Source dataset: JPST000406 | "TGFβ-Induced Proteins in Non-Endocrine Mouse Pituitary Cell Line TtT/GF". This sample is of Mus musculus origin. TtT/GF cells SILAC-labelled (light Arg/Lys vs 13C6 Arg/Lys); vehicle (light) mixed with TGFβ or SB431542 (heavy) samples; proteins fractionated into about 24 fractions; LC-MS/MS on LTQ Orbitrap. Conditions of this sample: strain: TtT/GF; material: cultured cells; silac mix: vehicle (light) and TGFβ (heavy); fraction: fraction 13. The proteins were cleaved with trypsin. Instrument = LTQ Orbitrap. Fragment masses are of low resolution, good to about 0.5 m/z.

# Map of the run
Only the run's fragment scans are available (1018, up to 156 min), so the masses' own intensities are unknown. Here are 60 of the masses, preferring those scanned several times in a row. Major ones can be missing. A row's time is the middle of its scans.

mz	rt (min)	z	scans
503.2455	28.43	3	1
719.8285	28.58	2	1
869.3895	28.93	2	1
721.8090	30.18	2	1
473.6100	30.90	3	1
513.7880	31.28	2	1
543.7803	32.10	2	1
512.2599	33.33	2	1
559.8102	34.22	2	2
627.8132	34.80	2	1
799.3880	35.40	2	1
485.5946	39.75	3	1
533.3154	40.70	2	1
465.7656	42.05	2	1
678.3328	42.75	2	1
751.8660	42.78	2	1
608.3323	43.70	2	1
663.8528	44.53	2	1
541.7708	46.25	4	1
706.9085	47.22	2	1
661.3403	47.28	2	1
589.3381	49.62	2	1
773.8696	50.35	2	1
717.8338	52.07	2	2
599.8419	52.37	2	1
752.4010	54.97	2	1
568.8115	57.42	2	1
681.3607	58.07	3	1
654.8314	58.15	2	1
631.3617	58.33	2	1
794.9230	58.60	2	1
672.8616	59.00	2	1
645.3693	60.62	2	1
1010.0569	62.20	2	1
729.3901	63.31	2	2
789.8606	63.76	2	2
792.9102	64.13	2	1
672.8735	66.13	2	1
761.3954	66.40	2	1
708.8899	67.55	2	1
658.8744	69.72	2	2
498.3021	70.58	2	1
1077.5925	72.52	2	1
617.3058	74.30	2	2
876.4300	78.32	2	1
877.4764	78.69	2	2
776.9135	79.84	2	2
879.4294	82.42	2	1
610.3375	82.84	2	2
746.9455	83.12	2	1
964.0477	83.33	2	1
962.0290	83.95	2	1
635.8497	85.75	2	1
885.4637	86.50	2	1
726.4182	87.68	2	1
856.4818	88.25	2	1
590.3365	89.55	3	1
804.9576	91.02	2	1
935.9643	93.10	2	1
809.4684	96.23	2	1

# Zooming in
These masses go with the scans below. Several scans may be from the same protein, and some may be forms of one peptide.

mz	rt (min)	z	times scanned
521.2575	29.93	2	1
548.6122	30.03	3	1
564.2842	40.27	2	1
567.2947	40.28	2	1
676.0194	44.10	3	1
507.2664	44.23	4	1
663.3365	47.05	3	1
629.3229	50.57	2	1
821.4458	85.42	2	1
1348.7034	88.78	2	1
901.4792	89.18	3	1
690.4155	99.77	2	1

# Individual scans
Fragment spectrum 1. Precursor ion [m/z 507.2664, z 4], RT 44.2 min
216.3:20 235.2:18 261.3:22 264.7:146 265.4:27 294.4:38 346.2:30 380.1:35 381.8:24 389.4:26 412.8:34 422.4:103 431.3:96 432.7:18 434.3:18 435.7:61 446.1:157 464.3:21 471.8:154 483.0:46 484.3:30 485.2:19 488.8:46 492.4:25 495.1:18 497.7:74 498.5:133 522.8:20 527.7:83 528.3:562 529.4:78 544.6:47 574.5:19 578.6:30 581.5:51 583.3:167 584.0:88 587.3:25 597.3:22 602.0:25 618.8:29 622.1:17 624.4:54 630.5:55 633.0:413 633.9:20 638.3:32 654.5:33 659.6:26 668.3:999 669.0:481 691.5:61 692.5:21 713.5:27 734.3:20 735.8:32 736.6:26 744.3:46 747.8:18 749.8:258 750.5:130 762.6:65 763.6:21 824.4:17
Annotation:
- y(2) +LR[+6.0201], 294.4
- y(3) +H, 431.3
- y(4) +P, 528.3
- y(4)^2, 264.7
- y(5) +Y, 691.5
- y(6) +A, 762.6
- y(10)^2, 602.0
- b(9)^2, 583.3
- b(10)^2 +V, 633.0
- b(11)^2 +A, 668.3
- b(11)^3, 446.1
- b(12)^2 +Y, 749.8
- y(4) iso1, 529.4
- y(5) iso1, 692.5
- y(6) iso1, 763.6
Interpretation: HEEHER[+6.0201]PPFVAYPHLR[+6.0201] (prob. 0.99)
From: Cytochrome c oxidase subunit 6A1, mitochondrial (Cox6a1, P43024)

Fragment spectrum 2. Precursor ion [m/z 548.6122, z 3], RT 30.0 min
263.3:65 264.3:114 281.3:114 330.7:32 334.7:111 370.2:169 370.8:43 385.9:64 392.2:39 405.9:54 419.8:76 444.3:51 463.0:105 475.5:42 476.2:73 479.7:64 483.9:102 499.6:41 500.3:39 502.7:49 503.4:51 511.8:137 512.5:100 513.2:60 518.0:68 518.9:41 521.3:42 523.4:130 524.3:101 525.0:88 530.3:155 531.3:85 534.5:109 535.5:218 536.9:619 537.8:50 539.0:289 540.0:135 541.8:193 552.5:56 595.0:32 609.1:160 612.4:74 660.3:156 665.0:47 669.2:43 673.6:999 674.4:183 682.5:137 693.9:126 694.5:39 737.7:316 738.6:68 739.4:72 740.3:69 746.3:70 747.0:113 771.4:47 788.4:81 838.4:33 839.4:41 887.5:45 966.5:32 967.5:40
Annotation:
- y(2) +QK[+6.0201], 281.3
- y(4) +LE, 523.4
- y(5) +H, 660.3
- y(6) +Q, 788.4
- y(7) +V, 887.5
- y(7)^2, 444.3
- y(10)^2 +HQA, 612.4
- y(11)^2 +Y, 693.9
- y(11)^3, 463.0
- b(11)^2, 682.5
- y(2)-NH3, 264.3
- b(6)-H2O, 739.4
- b(6)-H2O^2, 370.2
- b(8)-H2O, 966.5
- b(8)-H2O^2, 483.9
- b(10)-H2O^2, 609.1
- b(11)-H2O^2, 673.6
- b(12)-H2O^2, 737.7
- a(4), 530.3
Interpretation: QEYHQAVQHLEQK[+6.0201] (prob. 0.99)
From: Nucleobindin-2 (Nucb2, P81117)

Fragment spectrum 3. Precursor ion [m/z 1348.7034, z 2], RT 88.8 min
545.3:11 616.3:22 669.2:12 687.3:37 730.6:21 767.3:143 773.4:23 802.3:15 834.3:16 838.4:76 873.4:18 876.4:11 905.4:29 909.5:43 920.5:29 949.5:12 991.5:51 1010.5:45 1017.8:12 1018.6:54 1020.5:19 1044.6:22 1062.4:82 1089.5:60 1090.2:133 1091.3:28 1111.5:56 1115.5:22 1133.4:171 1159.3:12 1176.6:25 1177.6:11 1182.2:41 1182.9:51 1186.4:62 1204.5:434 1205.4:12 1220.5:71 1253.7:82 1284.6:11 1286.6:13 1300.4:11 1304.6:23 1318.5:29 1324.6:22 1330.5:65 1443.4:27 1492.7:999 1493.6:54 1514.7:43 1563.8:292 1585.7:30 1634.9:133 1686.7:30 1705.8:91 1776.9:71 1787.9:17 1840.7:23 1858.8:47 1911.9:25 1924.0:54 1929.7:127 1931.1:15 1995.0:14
Annotation:
- y(9), 767.3
- y(10) +A, 838.4
- y(11) +A, 909.5
- y(12) +T, 1010.5
- y(13) +T, 1111.5
- y(15) +AA, 1253.7
- y(16) +A, 1324.6
- y(18) +PA, 1492.7
- y(19) +A, 1563.8
- y(20) +A, 1634.9
- y(21) +A, 1705.8
- y(22) +A, 1776.9
- y(23) +F, 1924.0
- y(26)^2 +PSA, 1090.2
- b(8), 773.4
- b(9) +F, 920.5
- b(10) +A, 991.5
- b(11) +A, 1062.4
- b(12) +A, 1133.4
- b(13) +A, 1204.5
- b(17), 1514.7
- b(18) +A, 1585.7
- b(19) +T, 1686.7
- b(20) +T, 1787.9
- b(21) +A, 1858.8
- b(22) +A, 1929.7
- b(12)-H2O, 1115.5
- b(13)-H2O, 1186.4
- b(21)-H2O, 1840.7
- b(22)-H2O, 1911.9
- a(13), 1176.6
- b(13) iso1, 1205.4
- y(18) iso1, 1493.6
Interpretation: AFLADPSAFAAAAPAAAATTAAPAAAAAPAK (prob. 0.99)
From: Large ribosomal subunit protein uL10 (Rplp0, P14869)

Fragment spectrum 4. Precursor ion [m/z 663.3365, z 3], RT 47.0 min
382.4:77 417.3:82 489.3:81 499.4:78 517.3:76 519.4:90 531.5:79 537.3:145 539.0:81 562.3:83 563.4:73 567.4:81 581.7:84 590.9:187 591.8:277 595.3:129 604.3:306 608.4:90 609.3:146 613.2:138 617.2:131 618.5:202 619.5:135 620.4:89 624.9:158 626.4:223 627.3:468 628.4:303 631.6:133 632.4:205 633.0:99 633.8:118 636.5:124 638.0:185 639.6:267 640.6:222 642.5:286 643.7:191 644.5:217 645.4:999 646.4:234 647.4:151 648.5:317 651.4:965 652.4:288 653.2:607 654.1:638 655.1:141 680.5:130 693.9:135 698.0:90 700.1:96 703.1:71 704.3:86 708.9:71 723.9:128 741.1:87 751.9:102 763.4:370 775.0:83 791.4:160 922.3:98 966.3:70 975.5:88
Annotation:
- y(5), 567.4
- y(7) +PV, 763.4
- y(12)^2, 627.3
- y(14)^2 +MP, 741.1
- b(12)^2, 613.2
- b(12)-H2O^2, 604.3
Interpretation: SHVLAMPGETTTPVQGSNR[+6.0201] (prob. 0.98)
From: Zinc finger CCCH-type antiviral protein 1 (Zc3hav1, Q3UPF5)

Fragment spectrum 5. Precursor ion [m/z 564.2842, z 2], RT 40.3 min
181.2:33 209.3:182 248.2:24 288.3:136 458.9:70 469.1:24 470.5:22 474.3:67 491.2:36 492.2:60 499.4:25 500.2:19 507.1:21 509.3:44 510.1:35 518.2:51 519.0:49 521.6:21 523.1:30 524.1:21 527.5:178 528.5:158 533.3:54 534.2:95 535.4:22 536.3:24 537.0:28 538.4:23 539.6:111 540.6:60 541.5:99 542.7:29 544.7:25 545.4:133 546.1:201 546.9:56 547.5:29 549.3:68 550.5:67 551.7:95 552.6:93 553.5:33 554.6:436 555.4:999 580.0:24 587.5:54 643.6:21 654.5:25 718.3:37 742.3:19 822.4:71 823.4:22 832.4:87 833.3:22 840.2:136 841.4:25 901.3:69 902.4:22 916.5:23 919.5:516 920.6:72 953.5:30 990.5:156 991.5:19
Annotation:
- y(2) +LR, 288.3
- y(4) +GE, 474.3
- y(5) +L, 587.5
- y(6) +M, 718.3
- y(7) +N, 832.4
- y(8) +S, 919.5
- y(9) +A, 990.5
- b(2) +HA, 209.3
- b(6), 654.5
- b(8) +GE, 840.2
- b(9) +L, 953.5
- b(5)-H2O, 523.1
- b(8)-H2O, 822.4
- a(2), 181.2
- p-H2O^2, 555.4
- y(7) iso1, 833.3
- b(8) iso1, 841.4
- y(8) iso1, 920.6
- y(9) iso1, 991.5
Interpretation: HASNMLGELR (prob. 0.99)
From: Vacuolar protein sorting-associated protein 35 (Vps35, Q9EQH3)

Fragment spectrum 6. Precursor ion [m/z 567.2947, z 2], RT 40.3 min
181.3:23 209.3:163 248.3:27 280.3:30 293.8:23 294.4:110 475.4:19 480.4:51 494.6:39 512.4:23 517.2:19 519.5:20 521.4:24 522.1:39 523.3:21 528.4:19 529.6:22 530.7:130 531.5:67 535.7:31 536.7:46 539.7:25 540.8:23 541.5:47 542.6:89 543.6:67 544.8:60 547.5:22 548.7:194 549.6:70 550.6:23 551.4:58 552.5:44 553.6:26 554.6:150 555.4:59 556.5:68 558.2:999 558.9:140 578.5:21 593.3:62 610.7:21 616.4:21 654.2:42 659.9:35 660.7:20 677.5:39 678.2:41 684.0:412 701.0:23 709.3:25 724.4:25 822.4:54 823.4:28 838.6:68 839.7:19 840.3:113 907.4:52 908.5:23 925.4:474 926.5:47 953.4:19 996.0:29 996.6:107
Relative to scan 5, the neutral mass is about 6.02 Da heavier. Shared peaks include scan 5's b(2) and b(8). Moved by the same mass: scan 5's y(2) to 294.4, y(4) to 480.4, y(6) to 724.4, y(7) to 838.6, y(8) to 925.4.
Annotation:
- y(2) +LR[+6.0201], 294.4
- y(4) +GE, 480.4
- y(6) +ML, 724.4
- y(7) +N, 838.6
- y(8) +S, 925.4
- y(9) +A, 996.6
- b(2) +HA, 209.3
- b(5) +SNM, 541.5
- b(8) +LGE, 840.3
- b(8)-H2O, 822.4
- p-H2O^2, 558.2
- y(7) iso1, 839.7
- y(8) iso1, 926.5
Interpretation: HASNMLGELR[+6.0201] (prob. 0.99)
From: Vacuolar protein sorting-associated protein 35 (Vps35, Q9EQH3)

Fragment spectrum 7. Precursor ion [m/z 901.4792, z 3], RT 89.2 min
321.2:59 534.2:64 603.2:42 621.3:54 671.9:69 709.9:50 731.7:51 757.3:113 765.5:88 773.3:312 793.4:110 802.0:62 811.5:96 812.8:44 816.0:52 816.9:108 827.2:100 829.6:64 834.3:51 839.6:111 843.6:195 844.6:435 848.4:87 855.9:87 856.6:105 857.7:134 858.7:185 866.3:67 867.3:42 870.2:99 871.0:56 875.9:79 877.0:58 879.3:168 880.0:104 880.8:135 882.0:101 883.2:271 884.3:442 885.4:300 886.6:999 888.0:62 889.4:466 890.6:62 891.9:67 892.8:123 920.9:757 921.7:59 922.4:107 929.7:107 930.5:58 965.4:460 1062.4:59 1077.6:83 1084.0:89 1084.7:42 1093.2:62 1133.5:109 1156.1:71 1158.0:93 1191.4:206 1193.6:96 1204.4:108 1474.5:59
Against scan 3, this peptide measures about 6.02 Da heavier. Shared peaks include scan 3's b(11), b(12) and b(13). Moved by the same mass, divided by the ion's charge: that scan's y(10) to 844.6, y(26)^2 to 1093.2.
Annotation:
- y(3) +PAK[+6.0201], 321.2
- y(6) +AAA, 534.2
- y(10), 844.6
- y(21)^2, 856.6
- y(22)^2 +A, 891.9
- y(26)^2, 1093.2
- b(11), 1062.4
- b(12) +A, 1133.5
- b(13) +A, 1204.4
- b(18)^2, 793.4
- b(21)^2 +TTA, 929.7
- b(27)^2, 1156.1
- b(28)^2 +A, 1191.4
- y(15)-H2O^2, 621.3
- y(26)-H2O^2, 1084.0
- b(21)-H2O^2, 920.9
- y(9) or b(8), 773.3
- y(23)^2 or b(22)^2, 965.4
Interpretation: AFLADPSAFAAAAPAAAATTAAPAAAAAPAK[+6.0201] (prob. 0.90)
From: Large ribosomal subunit protein uL10 (Rplp0, P14869)

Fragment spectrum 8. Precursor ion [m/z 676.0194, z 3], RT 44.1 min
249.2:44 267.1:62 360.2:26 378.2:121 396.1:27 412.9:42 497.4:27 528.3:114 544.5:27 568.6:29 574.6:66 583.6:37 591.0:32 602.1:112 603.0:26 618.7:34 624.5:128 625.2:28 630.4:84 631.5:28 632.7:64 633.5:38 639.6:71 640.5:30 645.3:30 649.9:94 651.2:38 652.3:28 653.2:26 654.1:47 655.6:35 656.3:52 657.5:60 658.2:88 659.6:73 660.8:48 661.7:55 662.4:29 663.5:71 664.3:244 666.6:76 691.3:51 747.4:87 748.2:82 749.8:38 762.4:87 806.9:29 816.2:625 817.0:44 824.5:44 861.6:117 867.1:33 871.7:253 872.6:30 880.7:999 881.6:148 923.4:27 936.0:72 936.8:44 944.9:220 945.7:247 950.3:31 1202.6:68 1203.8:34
Same neutral mass as scan 1, at another charge and at about the same time. Shared peaks include scan 1's b(12)^2, y(4), y(5), y(6) and y(10)^2.
Annotation:
- y(4), 528.3
- y(5) +Y, 691.3
- y(6) +A, 762.4
- y(7) +V, 861.6
- y(10) +PPF, 1202.6
- y(10)^2, 602.1
- y(12)^2 +ER[+6.0201], 747.4
- y(13)^2 +H, 816.2
- y(14)^2 +E, 880.7
- y(15)^2 +E, 944.9
- y(15)^3, 630.4
- b(3) +HEE, 396.1
- b(5) +HE, 662.4
- b(6) +R[+6.0201], 824.5
- b(12)^2, 749.8
- b(14)^2 +PH, 867.1
- y(14)-H2O^2, 871.7
- b(3)-H2O, 378.2
- y(10) iso1, 1203.8
Interpretation: HEEHER[+6.0201]PPFVAYPHLR[+6.0201] (prob. 0.99)
From: Cytochrome c oxidase subunit 6A1, mitochondrial (Cox6a1, P43024)

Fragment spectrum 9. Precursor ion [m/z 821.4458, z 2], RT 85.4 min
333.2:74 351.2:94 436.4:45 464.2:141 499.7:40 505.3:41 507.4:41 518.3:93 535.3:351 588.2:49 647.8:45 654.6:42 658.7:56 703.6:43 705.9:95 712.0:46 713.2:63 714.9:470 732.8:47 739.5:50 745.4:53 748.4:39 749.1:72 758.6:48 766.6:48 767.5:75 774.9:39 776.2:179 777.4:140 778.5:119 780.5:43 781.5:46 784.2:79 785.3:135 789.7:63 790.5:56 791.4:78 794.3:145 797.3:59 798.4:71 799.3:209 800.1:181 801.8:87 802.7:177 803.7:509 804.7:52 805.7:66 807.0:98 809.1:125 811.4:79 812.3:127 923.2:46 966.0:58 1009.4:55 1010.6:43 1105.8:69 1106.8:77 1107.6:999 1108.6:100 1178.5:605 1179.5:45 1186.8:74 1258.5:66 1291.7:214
Annotation:
- y(6), 767.5
- y(9) +PGW, 1107.6
- y(10) +A, 1178.5
- y(11) +L, 1291.7
- y(12)^2 +H, 714.9
- b(3) +NVH, 351.2
- b(4) +L, 464.2
- b(5) +A, 535.3
- y(4)-H2O, 505.3
- y(12)-H2O^2, 705.9
- b(3)-H2O, 333.2
- b(5)-NH3, 518.3
- a(5), 507.4
- p-H2O^2, 812.3
- y(9) iso1, 1108.6
- y(10) iso1, 1179.5
Interpretation: NVHLAPGWLMQLEK[+6.0201] (prob. 0.99)
From: Cytoplasmic dynein 1 heavy chain 1 (Dync1h1, Q9JHU4)

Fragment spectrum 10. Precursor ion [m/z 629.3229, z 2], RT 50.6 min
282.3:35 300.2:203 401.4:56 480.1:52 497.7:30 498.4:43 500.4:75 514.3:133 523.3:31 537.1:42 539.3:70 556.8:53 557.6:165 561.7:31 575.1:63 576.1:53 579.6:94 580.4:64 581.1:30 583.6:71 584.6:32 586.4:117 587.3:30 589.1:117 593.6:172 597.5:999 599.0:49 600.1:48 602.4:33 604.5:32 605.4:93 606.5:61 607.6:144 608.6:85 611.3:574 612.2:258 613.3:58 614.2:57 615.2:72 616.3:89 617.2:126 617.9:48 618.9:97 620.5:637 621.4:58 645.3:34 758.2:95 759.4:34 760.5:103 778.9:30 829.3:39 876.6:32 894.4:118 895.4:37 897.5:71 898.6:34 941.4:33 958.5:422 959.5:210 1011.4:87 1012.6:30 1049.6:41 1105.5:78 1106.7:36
Annotation:
- y(2) +FK[+6.0201], 300.2
- y(4) +AE, 500.4
- y(6) +FI, 760.5
- y(7) +H, 897.5
- y(8) +N, 1011.4
- b(5), 645.3
- b(6) +I, 758.2
- b(8) +AE, 958.5
- b(9) +F, 1105.5
- y(2)-H2O, 282.3
- b(8)-NH3, 941.4
- p-H2O^2, 620.5
- b(6) iso1, 759.4
- y(7) iso1, 898.6
- b(8) iso1, 959.5
- y(8) iso1, 1012.6
- b(9) iso1, 1106.7
Interpretation: M[+15.9949]VNHFIAEFK[+6.0201] (prob. 0.99)
From: Heat shock cognate 71 kDa protein (Hspa8, P63017)

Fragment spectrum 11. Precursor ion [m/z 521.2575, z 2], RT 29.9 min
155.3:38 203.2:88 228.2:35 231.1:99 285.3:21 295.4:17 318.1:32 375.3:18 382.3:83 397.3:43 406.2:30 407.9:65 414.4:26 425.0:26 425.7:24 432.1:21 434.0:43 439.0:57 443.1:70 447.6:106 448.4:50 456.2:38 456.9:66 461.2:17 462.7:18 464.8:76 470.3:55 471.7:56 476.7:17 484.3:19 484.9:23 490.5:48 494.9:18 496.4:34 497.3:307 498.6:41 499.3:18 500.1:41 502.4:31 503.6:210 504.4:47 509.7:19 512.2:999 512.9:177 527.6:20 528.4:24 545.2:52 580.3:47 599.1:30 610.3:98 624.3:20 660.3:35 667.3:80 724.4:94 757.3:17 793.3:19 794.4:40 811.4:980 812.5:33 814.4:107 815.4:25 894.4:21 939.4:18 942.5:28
Annotation:
- y(3) +SNR[+6.0201], 382.3
- y(4) +D, 497.3
- y(5) +L, 610.3
- y(6) +N, 724.4
- y(7) +S, 811.4
- y(7)^2, 406.2
- y(8) +M, 942.5
- y(8)^2, 471.7
- b(2) +VM, 231.1
- b(3) +S, 318.1
- b(4) +N, 432.1
- b(5) +L, 545.2
- b(6) +D, 660.3
- y(7)-NH3, 794.4
- b(5)-NH3, 528.4
- a(2), 203.2
- p-H2O^2, 512.2
- y(7) iso1, 812.5
Interpretation: VMSNLDSNR[+6.0201] (prob. 0.99)
From: Protein S100-A4 (S100a4, P07091)

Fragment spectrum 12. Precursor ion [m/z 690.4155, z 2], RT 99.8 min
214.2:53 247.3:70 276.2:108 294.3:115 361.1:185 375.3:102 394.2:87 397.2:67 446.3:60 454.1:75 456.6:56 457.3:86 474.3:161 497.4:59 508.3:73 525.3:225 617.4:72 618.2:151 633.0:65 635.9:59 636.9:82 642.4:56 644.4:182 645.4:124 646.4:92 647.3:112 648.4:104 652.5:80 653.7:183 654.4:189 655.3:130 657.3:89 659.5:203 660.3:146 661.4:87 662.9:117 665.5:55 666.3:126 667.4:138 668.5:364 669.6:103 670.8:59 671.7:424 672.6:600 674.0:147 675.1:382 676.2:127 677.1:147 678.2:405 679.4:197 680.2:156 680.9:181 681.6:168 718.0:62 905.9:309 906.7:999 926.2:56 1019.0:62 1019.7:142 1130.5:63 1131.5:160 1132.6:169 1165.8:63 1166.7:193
Annotation:
- y(8), 906.7
- y(9) +L, 1019.7
- y(10) +F, 1166.7
- b(2) +VN, 214.2
- b(3) +F, 361.1
- b(4) +L, 474.3
- b(4)-NH3, 457.3
- a(4), 446.3
- p-H2O^2, 681.6
Interpretation: VNFLPEIITLSK[+6.0201] (prob. 0.50)
From: Cytoplasmic dynein 1 heavy chain 1 (Dync1h1, Q9JHU4), if the peptide is right

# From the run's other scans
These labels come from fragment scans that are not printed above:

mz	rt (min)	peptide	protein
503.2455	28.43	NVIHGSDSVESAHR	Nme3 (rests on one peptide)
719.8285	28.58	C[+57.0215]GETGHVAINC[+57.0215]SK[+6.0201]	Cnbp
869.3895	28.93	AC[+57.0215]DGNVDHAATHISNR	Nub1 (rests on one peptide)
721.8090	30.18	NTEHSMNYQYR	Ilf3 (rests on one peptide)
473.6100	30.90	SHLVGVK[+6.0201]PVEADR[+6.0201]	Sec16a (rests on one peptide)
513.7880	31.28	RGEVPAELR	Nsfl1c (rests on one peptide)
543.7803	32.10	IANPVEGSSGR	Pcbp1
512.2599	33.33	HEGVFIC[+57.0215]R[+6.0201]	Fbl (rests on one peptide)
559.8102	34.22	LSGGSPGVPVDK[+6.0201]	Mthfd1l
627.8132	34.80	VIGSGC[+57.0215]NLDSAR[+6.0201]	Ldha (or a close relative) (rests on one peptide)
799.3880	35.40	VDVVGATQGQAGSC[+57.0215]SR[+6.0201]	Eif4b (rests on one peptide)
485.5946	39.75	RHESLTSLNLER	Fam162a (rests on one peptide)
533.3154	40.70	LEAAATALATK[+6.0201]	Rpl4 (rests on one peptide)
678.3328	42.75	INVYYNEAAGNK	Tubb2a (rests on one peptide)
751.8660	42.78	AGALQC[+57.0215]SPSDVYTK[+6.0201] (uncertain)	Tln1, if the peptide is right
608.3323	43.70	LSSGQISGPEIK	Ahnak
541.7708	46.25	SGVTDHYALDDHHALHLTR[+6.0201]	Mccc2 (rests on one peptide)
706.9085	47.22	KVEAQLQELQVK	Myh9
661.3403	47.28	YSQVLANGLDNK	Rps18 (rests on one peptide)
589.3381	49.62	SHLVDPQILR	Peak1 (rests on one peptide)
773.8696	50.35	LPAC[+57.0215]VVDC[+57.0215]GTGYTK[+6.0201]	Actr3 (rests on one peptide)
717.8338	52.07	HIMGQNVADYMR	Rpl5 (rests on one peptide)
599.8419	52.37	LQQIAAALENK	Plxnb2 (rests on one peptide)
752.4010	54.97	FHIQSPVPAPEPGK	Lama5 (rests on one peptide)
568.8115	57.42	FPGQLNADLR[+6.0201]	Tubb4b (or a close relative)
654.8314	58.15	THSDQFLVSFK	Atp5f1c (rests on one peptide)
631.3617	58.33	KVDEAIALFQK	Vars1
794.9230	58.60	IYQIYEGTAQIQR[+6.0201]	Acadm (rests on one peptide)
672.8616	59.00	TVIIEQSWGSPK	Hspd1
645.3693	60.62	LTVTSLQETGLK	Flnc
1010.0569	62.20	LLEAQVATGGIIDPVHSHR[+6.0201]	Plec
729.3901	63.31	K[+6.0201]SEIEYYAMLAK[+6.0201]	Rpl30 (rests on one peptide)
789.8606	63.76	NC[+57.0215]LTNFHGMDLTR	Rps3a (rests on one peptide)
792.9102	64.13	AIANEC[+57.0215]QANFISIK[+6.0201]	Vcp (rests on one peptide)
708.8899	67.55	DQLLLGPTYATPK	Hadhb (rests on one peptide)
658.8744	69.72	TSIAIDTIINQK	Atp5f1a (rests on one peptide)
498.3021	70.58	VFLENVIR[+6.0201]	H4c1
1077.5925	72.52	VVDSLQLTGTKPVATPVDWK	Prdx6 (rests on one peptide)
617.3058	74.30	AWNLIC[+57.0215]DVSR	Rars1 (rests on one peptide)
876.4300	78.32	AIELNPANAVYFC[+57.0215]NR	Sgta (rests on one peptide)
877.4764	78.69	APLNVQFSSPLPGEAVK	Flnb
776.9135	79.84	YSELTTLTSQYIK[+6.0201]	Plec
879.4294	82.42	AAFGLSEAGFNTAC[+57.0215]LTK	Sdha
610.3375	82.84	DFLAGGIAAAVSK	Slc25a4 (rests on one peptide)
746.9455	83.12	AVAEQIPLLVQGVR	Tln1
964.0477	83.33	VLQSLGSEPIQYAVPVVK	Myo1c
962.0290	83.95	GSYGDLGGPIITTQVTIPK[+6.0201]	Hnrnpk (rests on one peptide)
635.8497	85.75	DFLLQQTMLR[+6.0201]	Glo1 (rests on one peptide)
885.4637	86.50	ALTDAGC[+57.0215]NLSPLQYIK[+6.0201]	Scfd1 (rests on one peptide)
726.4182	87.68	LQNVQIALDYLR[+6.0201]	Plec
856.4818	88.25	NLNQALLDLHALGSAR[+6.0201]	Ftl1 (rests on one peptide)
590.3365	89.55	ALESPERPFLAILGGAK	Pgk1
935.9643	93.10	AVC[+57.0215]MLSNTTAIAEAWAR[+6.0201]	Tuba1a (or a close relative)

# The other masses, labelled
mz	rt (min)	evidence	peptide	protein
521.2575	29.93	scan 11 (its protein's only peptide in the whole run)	VMSNLDSNR[+6.0201]	S100a4 (rests on one peptide)
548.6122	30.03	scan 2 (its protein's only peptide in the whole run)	QEYHQAVQHLEQK[+6.0201]	Nucb2 (rests on one peptide)
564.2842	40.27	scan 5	HASNMLGELR	Vps35
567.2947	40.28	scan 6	HASNMLGELR[+6.0201]	Vps35
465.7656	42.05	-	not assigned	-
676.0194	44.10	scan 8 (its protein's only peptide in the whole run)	HEEHER[+6.0201]PPFVAYPHLR[+6.0201]	Cox6a1 (rests on one peptide)
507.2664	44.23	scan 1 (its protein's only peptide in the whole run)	HEEHER[+6.0201]PPFVAYPHLR[+6.0201]	Cox6a1 (rests on one peptide)
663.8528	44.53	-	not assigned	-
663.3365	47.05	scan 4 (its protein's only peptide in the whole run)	SHVLAMPGETTTPVQGSNR[+6.0201]	Zc3hav1 (rests on one peptide)
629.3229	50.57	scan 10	M[+15.9949]VNHFIAEFK[+6.0201]	Hspa8
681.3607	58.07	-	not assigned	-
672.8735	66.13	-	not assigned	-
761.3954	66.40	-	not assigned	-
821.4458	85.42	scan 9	NVHLAPGWLMQLEK[+6.0201]	Dync1h1
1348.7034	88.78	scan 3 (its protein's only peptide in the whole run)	AFLADPSAFAAAAPAAAATTAAPAAAAAPAK	Rplp0 (rests on one peptide)
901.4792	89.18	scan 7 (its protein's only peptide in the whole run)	AFLADPSAFAAAAPAAAATTAAPAAAAAPAK[+6.0201]	Rplp0 (rests on one peptide)
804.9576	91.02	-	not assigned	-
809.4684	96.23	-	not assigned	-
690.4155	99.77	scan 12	VNFLPEIITLSK[+6.0201] (uncertain)	Dync1h1, if the peptide is right